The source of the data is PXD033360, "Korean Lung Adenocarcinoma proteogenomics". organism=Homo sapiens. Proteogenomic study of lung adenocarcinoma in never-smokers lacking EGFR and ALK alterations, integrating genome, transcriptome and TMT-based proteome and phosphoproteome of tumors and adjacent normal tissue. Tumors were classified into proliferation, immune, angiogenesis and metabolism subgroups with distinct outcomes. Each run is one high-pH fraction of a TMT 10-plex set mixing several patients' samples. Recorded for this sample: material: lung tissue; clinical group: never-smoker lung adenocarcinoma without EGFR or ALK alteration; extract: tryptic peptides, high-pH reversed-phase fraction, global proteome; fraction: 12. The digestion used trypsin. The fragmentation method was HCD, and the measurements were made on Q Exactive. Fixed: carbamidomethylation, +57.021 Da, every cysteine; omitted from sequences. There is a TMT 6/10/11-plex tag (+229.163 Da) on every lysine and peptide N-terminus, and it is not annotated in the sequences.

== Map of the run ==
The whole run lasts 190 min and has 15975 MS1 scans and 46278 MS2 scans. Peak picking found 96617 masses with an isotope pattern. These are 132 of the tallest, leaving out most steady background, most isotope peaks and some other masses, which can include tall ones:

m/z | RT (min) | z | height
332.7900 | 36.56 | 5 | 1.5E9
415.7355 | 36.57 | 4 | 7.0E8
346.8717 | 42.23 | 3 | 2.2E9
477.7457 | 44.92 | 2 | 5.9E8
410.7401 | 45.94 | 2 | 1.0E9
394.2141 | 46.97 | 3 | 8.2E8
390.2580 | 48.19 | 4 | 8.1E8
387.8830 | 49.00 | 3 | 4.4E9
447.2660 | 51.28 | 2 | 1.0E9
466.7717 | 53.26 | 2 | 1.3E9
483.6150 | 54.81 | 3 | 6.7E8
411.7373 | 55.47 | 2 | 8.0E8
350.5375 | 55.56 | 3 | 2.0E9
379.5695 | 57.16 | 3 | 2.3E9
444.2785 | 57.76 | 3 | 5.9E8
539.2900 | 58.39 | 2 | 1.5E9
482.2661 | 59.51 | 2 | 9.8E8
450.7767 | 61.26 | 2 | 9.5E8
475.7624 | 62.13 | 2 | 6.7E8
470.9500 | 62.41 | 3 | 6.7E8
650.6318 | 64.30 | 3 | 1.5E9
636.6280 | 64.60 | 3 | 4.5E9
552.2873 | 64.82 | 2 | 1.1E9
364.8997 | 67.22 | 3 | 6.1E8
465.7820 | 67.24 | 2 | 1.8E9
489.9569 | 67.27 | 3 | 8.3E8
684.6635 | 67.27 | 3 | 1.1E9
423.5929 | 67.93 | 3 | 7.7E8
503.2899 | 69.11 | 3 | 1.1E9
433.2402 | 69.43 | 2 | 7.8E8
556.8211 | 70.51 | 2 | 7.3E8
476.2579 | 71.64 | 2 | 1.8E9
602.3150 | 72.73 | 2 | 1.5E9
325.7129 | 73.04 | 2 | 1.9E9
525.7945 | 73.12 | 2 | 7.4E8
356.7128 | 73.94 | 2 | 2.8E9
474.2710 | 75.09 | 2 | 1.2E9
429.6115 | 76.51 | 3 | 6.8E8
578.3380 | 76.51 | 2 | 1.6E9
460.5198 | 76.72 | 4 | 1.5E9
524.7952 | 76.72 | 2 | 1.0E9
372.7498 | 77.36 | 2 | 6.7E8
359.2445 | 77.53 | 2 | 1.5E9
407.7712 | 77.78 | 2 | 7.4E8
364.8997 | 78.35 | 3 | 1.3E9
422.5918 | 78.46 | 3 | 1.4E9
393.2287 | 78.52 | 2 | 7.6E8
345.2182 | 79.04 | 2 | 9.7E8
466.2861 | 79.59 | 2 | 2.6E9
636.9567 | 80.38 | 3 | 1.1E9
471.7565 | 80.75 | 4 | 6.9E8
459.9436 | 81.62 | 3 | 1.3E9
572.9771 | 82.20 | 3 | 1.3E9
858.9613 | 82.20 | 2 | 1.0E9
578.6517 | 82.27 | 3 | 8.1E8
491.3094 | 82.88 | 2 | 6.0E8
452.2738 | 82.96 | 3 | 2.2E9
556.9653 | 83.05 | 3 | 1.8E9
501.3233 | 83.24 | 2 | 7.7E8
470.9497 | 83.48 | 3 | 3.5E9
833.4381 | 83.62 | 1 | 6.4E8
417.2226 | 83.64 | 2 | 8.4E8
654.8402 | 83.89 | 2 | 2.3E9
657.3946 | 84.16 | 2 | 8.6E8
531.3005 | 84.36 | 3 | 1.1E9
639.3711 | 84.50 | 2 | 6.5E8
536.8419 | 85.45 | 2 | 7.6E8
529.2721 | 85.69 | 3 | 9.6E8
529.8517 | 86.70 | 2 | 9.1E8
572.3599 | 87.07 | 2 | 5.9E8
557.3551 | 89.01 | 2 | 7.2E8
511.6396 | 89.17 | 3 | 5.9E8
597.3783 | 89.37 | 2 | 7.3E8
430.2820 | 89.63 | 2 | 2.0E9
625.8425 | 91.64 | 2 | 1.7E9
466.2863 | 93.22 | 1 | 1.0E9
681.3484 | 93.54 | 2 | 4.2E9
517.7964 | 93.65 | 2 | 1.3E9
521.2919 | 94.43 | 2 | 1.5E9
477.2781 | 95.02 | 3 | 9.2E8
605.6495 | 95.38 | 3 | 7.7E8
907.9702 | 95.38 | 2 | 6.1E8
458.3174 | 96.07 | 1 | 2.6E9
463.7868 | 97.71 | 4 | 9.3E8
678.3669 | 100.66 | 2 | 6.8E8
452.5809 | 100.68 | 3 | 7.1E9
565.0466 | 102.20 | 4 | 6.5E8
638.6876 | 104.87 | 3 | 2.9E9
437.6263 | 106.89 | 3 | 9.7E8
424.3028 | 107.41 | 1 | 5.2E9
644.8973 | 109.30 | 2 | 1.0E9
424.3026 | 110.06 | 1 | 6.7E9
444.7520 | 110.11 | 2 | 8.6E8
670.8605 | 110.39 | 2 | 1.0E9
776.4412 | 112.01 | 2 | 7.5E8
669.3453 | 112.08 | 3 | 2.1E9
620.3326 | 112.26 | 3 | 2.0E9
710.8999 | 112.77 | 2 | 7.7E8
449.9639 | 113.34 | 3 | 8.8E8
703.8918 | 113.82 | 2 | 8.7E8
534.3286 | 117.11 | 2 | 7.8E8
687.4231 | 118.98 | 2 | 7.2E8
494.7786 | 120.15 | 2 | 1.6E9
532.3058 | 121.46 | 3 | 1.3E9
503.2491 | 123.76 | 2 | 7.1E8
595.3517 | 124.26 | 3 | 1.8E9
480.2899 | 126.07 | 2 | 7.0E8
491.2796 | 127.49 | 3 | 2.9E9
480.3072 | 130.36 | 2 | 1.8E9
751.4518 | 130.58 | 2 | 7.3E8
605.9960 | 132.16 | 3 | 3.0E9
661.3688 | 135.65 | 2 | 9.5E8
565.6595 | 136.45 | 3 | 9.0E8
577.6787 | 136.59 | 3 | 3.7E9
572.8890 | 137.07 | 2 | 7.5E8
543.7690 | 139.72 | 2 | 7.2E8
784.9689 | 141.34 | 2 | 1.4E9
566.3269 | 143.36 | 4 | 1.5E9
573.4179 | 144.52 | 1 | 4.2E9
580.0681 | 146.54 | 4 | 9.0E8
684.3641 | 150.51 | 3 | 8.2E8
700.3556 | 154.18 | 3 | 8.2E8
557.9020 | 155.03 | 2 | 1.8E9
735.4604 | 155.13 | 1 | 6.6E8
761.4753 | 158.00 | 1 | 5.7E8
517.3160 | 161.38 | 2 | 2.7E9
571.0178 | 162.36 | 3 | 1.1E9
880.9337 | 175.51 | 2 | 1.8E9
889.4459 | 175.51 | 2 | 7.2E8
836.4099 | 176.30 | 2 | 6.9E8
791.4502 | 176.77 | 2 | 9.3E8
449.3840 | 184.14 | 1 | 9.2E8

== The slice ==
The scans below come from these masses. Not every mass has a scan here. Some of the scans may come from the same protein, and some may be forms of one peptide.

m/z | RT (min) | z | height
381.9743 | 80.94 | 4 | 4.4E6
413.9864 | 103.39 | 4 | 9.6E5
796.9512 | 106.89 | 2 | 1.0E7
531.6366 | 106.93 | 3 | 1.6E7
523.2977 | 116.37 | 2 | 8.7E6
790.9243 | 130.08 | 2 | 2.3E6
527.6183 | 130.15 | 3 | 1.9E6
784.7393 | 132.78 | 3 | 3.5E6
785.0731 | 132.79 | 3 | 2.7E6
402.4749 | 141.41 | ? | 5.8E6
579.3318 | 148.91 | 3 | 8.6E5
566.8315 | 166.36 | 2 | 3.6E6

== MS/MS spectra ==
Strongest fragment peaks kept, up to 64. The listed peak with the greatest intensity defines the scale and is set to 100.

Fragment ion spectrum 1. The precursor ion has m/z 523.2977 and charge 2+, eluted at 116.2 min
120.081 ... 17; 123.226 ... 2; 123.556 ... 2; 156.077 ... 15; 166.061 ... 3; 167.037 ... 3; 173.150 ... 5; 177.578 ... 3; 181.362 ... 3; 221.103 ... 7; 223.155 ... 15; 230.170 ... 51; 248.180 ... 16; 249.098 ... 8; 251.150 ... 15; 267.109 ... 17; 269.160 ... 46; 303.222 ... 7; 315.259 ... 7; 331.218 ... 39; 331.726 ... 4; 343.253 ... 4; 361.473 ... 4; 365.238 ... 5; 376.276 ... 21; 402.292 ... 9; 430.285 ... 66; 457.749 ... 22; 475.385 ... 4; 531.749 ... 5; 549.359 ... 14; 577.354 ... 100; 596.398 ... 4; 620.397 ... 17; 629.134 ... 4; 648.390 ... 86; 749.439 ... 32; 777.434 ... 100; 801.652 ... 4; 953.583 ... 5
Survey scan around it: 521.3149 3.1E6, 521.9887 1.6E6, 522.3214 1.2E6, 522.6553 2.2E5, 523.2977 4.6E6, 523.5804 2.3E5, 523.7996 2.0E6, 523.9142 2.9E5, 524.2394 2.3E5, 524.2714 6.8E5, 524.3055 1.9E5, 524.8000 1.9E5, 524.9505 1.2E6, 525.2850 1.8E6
Peptide call: TVFAEHI (firm, 98%)
Protein: Large ribosomal subunit protein uL3 (RPL3, P39023)
Peak annotations:
269.160,y2
331.218,b1
430.285,b2
577.354,b3
648.390,b4
777.434,b5
457.749,b6++
251.150,y2-H2O
303.222,a1
402.292,a2
549.359,a3
620.397,a4
749.439,a5
249.098,int EH-H2O
267.109,int EH
120.081,imm F
230.170,whole tag

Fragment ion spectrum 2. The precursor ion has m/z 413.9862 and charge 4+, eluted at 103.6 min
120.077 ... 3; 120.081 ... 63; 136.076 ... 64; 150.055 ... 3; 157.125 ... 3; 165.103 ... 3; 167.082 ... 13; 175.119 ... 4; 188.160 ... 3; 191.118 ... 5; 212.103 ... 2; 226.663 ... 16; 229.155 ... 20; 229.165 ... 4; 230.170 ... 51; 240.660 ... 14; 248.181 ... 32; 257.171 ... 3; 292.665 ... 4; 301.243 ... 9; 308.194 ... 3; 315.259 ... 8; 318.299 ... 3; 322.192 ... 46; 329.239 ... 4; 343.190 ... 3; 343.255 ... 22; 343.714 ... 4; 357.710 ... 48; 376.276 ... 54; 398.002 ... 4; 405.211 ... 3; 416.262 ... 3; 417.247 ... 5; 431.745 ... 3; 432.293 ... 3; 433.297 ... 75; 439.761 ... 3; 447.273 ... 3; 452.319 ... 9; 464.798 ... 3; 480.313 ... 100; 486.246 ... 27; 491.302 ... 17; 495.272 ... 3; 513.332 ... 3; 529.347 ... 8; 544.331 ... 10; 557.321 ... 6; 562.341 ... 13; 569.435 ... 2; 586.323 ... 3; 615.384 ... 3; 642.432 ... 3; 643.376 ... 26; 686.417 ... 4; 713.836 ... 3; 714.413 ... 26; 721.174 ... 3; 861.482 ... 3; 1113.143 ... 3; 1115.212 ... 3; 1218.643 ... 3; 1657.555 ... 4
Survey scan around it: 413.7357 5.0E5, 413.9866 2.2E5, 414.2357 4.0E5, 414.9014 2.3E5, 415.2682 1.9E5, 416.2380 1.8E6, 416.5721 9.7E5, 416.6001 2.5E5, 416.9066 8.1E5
Peptide call: LHYAFQTEGK isolated at M+1 (firm, 99%)
Protein: Ribosomal protein S6 kinase alpha-1 (RPS6KA1, Q15418) (or a close relative)
Peak annotations:
376.276,y1
433.297,y2
562.341,y3
343.255,b1
480.313,b2
240.660,b2++
643.376,b3
322.192,b3++
714.413,b4
357.710,b4++
861.482,b5
495.272,b6++
544.331,y3-H2O
315.259,a1
452.319,a2
615.384,a3
686.417,a4
120.081,imm F
136.076,imm Y
230.170,whole tag

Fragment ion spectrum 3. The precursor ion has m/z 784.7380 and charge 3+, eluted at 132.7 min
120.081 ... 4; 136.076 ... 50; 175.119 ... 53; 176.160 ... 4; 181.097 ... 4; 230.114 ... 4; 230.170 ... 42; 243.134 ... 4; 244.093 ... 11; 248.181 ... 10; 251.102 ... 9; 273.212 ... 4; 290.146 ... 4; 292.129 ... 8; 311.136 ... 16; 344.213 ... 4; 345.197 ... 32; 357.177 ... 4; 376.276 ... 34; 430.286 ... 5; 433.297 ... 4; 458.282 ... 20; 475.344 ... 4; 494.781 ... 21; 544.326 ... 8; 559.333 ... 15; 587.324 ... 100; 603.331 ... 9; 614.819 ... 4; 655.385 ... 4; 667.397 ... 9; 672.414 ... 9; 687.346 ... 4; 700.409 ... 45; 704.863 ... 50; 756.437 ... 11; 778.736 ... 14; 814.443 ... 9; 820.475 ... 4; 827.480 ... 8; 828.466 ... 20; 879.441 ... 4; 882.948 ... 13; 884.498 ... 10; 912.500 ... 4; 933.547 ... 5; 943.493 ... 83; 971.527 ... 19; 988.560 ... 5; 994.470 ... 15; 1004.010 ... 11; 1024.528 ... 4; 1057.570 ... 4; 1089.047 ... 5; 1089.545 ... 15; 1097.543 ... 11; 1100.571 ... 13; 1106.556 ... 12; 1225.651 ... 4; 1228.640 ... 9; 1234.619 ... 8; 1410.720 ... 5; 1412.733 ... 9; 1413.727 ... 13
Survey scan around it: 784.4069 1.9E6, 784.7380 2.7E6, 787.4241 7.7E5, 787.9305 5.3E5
Peptide call: DLEIQDYQESGATLIRDR isolated at M+1 (firm, 99%)
Protein: Non-homologous end-joining factor 1 (NHEJ1, Q9H9Q4)
Peak annotations:
175.119,y1
290.146,y2
559.333,y4
672.414,y5
988.560,y9
494.781,y9++
704.863,y12++
882.948,y15++
1004.010,y17++
345.197,b1
458.282,b2
587.324,b3
700.409,b4
828.466,b5
943.493,b6
1106.556,b7
1234.619,b8
1089.047,b17++
655.385,y5-NH3
756.437,y6-NH3
827.480,y7-NH3
884.498,y8-NH3
971.527,y9-NH3
1100.571,y10-NH3
614.819,y11-NH3++
430.286,a2
778.736,p-NH3+++
230.114,int GAT
243.134,int LE
244.093,int QD
292.129,int YQ
357.177,int IQD
136.076,imm Y
230.170,whole tag
1089.545,b17++ M+1

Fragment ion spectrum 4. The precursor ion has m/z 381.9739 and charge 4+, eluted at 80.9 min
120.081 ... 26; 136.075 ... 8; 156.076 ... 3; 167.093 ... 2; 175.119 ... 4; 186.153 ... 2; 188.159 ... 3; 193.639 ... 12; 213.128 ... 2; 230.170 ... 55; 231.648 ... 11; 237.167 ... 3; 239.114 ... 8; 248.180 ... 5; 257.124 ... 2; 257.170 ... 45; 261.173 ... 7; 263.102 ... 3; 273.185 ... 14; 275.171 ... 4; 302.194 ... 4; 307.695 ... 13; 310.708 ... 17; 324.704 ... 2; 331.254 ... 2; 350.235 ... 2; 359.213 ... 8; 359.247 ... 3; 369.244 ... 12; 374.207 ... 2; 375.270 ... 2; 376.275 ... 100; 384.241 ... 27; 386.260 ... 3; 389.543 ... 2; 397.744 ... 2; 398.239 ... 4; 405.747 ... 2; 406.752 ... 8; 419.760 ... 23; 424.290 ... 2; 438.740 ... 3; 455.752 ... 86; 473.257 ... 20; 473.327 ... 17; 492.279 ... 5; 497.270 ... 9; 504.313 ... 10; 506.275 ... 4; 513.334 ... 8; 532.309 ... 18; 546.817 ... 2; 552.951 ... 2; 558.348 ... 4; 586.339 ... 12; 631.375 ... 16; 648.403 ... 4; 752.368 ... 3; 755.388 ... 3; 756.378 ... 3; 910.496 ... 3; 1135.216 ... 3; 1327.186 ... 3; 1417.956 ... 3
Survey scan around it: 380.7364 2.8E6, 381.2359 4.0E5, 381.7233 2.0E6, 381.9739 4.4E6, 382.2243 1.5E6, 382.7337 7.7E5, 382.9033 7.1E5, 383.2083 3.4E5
Peptide call: RYVFDTHK isolated at M+1 (firm, 99%)
Protein: Selenocysteine-specific elongation factor (EEFSEC, P57772)
Peak annotations:
376.275,y1
513.334,y2
257.170,y2++
307.695,y3++
438.740,y5++
193.639,b1++
275.171,b2++
648.403,b3
324.704,b3++
398.239,b4++
910.496,b5
455.752,b5++
506.275,b6++
359.247,y1-NH3
532.309,b2-NH3
631.375,b3-NH3
497.270,b6-H2O++
239.114,int TH
263.102,int FD
120.081,imm F
136.075,imm Y
230.170,whole tag

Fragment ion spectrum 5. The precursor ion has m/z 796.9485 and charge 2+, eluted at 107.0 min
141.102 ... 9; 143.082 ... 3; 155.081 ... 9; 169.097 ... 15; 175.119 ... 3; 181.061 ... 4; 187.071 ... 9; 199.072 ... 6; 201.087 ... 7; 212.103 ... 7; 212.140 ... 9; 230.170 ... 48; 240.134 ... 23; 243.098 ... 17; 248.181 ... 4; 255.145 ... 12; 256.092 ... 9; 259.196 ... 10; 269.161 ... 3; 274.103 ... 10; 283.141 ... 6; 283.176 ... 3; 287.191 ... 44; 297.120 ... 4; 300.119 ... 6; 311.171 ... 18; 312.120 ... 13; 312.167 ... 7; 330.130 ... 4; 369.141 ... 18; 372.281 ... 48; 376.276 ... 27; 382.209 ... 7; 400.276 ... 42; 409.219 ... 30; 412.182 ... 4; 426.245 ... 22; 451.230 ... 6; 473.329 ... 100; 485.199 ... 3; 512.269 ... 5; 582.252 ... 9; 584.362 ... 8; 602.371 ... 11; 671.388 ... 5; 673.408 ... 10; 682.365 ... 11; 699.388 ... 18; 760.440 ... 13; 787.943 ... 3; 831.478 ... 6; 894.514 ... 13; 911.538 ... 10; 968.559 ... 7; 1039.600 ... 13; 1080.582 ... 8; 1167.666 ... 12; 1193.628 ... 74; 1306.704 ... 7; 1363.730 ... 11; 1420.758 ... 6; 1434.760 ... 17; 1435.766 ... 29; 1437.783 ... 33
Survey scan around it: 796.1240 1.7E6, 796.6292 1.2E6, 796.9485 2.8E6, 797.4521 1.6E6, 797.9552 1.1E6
Peptide call: GLP[+15.9949]GEVLGAQPGPR (good, 90%)
Protein: Collagen alpha-2(IV) chain (COL4A2, P08572)
Peak annotations:
175.119,y1
426.245,y4
682.365,y7
894.514,y9
1080.582,y11
1193.628,y12
1306.704,y13
287.191,b1
400.276,b2
699.388,b5
911.538,b7
968.559,b8
1039.600,b9
1167.666,b10
255.145,y2-NH3
312.167,y3-NH3
409.219,y4-NH3
259.196,a1
372.281,a2
671.388,a5
787.943,p-H2O++
155.081,int PG
187.071,int GE
283.141,int QPG
300.119,int P[+15.9949]GE
512.269,int P[+15.9949]GEVL
230.170,whole tag

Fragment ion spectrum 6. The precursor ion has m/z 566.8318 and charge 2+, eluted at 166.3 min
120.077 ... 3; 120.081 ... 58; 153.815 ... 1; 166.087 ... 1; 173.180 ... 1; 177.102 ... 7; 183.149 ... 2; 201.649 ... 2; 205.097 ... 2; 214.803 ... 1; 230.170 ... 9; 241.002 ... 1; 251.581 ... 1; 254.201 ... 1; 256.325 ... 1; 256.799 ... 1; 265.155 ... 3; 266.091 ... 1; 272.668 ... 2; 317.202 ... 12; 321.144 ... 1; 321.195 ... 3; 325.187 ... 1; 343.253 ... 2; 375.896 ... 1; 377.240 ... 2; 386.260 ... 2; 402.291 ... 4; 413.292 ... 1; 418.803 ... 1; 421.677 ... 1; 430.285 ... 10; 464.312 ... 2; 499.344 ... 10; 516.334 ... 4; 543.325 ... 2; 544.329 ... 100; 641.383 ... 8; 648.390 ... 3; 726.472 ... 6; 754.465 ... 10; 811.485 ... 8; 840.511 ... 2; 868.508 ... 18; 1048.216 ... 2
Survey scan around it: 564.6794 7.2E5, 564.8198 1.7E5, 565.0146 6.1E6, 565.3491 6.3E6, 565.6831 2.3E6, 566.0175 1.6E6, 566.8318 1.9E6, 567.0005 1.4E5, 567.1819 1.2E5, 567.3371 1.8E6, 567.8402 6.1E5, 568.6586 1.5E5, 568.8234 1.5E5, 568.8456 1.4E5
Peptide call: SINPLGGFV (firm, 99%)
Protein: Large ribosomal subunit protein uL3 (RPL3, P39023)
Peak annotations:
265.155,y2
317.202,b1
430.285,b2
544.329,b3
641.383,b4
754.465,b5
811.485,b6
868.508,b7
402.291,a2
516.334,a3
726.472,a5
840.511,a7
177.102,int GF-CO
205.097,int GF
325.187,int INP
120.081,imm F
230.170,whole tag

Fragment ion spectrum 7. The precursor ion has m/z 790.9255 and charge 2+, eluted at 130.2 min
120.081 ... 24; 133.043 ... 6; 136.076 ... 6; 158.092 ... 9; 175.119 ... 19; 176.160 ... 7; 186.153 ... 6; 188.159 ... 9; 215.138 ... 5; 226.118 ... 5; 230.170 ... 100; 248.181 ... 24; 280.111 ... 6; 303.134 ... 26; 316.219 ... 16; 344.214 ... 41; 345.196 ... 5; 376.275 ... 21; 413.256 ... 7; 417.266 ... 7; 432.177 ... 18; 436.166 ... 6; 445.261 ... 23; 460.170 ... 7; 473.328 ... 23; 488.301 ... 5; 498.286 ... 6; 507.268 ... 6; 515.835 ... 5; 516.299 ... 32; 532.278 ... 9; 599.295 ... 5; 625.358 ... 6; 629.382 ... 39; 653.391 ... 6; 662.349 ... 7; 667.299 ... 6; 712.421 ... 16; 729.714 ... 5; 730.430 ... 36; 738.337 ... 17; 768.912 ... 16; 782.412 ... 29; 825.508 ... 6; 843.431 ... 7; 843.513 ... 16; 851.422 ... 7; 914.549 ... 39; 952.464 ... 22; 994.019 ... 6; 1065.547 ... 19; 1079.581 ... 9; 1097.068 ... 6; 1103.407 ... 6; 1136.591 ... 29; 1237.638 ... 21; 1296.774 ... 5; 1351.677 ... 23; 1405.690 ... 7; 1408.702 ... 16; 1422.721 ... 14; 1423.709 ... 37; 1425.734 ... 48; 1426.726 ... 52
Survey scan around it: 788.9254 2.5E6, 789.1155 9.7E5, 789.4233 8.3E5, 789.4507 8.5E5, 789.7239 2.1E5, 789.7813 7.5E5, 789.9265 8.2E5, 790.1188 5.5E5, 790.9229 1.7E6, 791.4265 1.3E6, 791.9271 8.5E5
Peptide call: NTALTLACFQGR (firm, 99%)
Protein: Ankyrin repeat and KH domain-containing protein 1 (ANKHD1, Q8IWZ3) (or a close relative)
Peak annotations:
175.119,y1
507.268,y4
667.299,y5
738.337,y6
851.422,y7
952.464,y8
1065.547,y9
1136.591,y10
1237.638,y11
344.214,b1
445.261,b2
516.299,b3
629.382,b4
730.430,b5
843.513,b6
914.549,b7
158.092,y1-NH3
498.286,b3-H2O
712.421,b5-H2O
825.508,b6-H2O
316.219,a1
417.266,a2
488.301,a3
782.412,p-NH3++
215.138,int LT
436.166,int CFQ
120.081,imm F
133.043,imm C(cam)
230.170,whole tag

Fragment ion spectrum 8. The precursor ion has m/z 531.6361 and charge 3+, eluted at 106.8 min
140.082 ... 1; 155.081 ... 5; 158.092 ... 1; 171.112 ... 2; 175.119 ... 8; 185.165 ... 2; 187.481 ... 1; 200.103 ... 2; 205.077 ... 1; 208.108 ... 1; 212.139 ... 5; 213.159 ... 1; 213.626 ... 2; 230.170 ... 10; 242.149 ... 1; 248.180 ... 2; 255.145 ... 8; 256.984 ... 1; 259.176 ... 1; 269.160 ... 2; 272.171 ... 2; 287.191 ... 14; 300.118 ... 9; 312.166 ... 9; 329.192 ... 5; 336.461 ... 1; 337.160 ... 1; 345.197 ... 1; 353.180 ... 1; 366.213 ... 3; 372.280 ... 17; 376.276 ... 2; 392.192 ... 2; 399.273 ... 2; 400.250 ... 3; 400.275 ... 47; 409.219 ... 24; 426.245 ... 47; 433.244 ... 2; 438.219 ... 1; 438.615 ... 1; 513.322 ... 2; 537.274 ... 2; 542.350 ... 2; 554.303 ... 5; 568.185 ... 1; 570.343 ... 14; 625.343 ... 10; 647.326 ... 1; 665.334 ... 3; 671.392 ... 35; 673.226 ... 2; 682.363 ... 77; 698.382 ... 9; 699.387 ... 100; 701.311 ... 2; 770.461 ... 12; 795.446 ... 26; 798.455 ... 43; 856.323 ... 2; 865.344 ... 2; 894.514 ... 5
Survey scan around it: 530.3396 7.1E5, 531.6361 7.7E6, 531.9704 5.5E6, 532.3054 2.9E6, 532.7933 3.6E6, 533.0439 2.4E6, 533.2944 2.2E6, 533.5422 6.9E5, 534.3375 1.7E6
The same neutral mass as scan 5, at another charge and at about the same time. Shared peaks include that scan's b1, b2, b5, y1, y4, y7 and y9.
Peptide call: GLP[+15.9949]GEVLGAQPGPR (good, 90%)
Protein: Collagen alpha-2(IV) chain (COL4A2, P08572)
Peak annotations:
175.119,y1
272.171,y2
329.192,y3
426.245,y4
213.626,y4++
554.303,y5
625.343,y6
682.363,y7
795.446,y8
894.514,y9
287.191,b1
400.275,b2
513.322,b3
570.343,b4
699.387,b5
798.455,b6
158.092,y1-NH3
255.145,y2-NH3
312.166,y3-NH3
409.219,y4-NH3
537.274,y5-NH3
665.334,y7-NH3
372.280,a2
542.350,a4
671.392,a5
770.461,a6
155.081,int PG
171.112,int LG
185.165,int VL-CO
200.103,int AQ
213.159,int VL
242.149,int LGA
300.118,int P[+15.9949]GE
230.170,whole tag

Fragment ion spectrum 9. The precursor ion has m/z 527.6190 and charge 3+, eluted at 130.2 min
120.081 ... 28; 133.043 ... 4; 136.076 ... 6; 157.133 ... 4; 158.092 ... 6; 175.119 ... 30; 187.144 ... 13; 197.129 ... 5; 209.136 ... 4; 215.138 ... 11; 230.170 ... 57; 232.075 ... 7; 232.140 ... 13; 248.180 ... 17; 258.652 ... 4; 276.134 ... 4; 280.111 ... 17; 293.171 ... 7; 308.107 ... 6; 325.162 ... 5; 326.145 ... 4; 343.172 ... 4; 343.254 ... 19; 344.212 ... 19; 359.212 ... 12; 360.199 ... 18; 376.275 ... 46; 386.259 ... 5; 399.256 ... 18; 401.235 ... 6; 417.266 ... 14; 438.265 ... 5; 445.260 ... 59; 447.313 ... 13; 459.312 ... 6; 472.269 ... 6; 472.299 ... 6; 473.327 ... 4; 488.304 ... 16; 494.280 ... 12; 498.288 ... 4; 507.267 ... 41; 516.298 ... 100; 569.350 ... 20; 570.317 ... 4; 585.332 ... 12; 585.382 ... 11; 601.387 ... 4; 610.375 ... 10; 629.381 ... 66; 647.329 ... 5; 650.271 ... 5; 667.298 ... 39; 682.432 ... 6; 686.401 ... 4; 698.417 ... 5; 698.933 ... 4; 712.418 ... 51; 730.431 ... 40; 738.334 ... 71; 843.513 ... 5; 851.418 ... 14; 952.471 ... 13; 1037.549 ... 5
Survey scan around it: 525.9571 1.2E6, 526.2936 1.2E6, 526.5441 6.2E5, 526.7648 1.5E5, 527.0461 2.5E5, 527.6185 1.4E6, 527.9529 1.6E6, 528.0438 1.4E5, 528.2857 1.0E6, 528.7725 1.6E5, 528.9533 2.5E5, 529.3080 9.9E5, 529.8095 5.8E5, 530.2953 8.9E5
Same neutral mass as scan 7, in a different charge state and at about the same time. The peaks in common include that scan's b5, b6, y1, y4, y5, y6, y7 and y8.
Peptide call: NTALTLACFQGR (firm, 99%)
Protein: Ankyrin repeat and KH domain-containing protein 1 (ANKHD1, Q8IWZ3) (or a close relative)
Peak annotations:
175.119,y1
232.140,y2
360.199,y3
507.267,y4
667.298,y5
738.334,y6
851.418,y7
952.471,y8
344.212,b1
445.260,b2
516.298,b3
629.381,b4
730.431,b5
843.513,b6
158.092,y1-NH3
343.172,y3-NH3
650.271,y5-NH3
498.288,b3-H2O
712.418,b5-H2O
417.266,a2
488.304,a3
601.387,a4
187.144,int LT-CO
197.129,int LT-H2O
215.138,int LT
232.075,int AC
276.134,int FQ
280.111,int CF-CO
308.107,int CF
120.081,imm F
133.043,imm C(cam)
230.170,whole tag

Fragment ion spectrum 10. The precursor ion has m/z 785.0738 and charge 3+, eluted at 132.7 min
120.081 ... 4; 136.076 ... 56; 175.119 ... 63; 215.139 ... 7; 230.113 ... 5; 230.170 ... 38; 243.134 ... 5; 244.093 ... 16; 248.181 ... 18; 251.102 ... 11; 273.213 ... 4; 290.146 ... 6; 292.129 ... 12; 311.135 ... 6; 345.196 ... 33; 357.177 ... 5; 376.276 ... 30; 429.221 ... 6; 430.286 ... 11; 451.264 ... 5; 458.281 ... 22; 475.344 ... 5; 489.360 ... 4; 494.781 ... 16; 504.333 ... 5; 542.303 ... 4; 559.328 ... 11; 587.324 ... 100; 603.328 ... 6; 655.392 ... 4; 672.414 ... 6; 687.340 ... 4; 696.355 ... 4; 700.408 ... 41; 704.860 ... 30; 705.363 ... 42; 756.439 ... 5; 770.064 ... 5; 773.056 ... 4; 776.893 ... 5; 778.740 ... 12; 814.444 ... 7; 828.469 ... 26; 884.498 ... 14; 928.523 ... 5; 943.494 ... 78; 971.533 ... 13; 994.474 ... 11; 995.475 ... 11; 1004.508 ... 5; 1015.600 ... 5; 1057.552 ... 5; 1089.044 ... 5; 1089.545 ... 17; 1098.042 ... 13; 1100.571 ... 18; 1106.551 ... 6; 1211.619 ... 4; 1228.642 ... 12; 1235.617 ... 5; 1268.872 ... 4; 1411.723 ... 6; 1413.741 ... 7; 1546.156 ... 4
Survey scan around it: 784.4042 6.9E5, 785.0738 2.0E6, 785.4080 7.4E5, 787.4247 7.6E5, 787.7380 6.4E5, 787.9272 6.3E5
Peptide call: DLEIQDYQESGATLIRDR isolated at M+2 (firm, 98%)
Protein: Non-homologous end-joining factor 1 (NHEJ1, Q9H9Q4)
Peak annotations:
175.119,y1
290.146,y2
559.328,y4
672.414,y5
451.264,y8++
494.781,y9++
704.860,y12++
345.196,b1
458.281,b2
587.324,b3
700.408,b4
828.469,b5
943.494,b6
1106.551,b7
1089.044,b17++
429.221,y3-NH3
542.303,y4-NH3
655.392,y5-NH3
756.439,y6-NH3
884.498,y8-NH3
971.533,y9-NH3
1100.571,y10-NH3
696.355,y12-NH3++
430.286,a2
215.139,int TL
230.113,int GAT
243.134,int LE
244.093,int QD
292.129,int YQ
357.177,int IQD
136.076,imm Y
230.170,whole tag
705.363,y12++ M+1
1089.545,b17++ M+1

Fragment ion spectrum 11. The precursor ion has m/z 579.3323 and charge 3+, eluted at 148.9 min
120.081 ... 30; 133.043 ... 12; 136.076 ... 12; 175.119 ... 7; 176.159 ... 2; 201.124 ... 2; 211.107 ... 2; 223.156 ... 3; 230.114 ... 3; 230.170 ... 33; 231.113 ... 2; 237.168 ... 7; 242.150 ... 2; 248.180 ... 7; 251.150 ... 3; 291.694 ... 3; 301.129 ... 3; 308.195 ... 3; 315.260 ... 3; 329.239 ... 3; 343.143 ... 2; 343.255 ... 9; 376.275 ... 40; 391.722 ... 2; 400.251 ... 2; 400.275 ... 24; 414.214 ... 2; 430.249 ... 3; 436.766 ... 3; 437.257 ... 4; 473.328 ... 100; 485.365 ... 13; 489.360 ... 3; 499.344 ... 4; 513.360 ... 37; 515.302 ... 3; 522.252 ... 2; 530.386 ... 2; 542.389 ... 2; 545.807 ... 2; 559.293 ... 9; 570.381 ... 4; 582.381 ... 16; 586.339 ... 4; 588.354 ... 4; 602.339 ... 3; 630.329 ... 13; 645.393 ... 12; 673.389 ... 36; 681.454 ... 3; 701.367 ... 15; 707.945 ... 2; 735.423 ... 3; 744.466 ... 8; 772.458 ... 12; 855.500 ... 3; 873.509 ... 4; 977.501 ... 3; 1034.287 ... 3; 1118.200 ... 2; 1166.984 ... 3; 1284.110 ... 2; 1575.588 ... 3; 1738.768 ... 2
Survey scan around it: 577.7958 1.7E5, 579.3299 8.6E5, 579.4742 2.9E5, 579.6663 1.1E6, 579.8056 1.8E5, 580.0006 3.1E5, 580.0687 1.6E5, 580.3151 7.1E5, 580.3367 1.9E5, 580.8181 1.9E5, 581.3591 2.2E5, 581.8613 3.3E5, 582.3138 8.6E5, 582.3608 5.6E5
Peptide call: LGICVTQFDPK (firm, 99%)
Protein: Selenocysteine-specific elongation factor (EEFSEC, P57772)
Peak annotations:
376.275,y1
473.328,y2
237.168,y2++
588.354,y3
735.423,y4
343.255,b1
400.275,b2
513.360,b3
673.389,b4
772.458,b5
873.509,b6
855.500,b6-H2O
315.260,a1
485.365,a3
645.393,a4
744.466,a5
201.124,int VT
230.114,int TQ
120.081,imm F
133.043,imm C(cam)
230.170,whole tag

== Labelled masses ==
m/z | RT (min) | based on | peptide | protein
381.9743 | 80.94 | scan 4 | RYVFDTHK isolated at M+1 | EEFSEC
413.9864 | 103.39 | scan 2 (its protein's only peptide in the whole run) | LHYAFQTEGK isolated at M+1 | RPS6KA1 (or a close relative) (rests on one peptide)
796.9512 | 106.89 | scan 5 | GLP[+15.9949]GEVLGAQPGPR | COL4A2
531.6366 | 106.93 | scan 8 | GLP[+15.9949]GEVLGAQPGPR | COL4A2
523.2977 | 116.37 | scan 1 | TVFAEHI | RPL3
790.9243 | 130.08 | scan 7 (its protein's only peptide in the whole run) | NTALTLACFQGR | ANKHD1 (or a close relative) (rests on one peptide)
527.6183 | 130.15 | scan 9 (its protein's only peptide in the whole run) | NTALTLACFQGR | ANKHD1 (or a close relative) (rests on one peptide)
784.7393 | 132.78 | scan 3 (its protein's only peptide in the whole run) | DLEIQDYQESGATLIRDR isolated at M+1 | NHEJ1 (rests on one peptide)
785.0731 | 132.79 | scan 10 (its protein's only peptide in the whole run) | DLEIQDYQESGATLIRDR isolated at M+2 | NHEJ1 (rests on one peptide)
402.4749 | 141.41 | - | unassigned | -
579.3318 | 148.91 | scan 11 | LGICVTQFDPK | EEFSEC
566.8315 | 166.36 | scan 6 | SINPLGGFV | RPL3

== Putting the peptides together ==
- Scans 1 and 6: 2 peptides of Large ribosomal subunit protein uL3 (RPL3, P39023). These scans cover residues 104-110 and 313-321 of its 403 residues.
- Scans 4 and 11: 2 peptides of Selenocysteine-specific elongation factor (EEFSEC, P57772). These scans cover residues 286-296 and 583-590 of its 596 residues.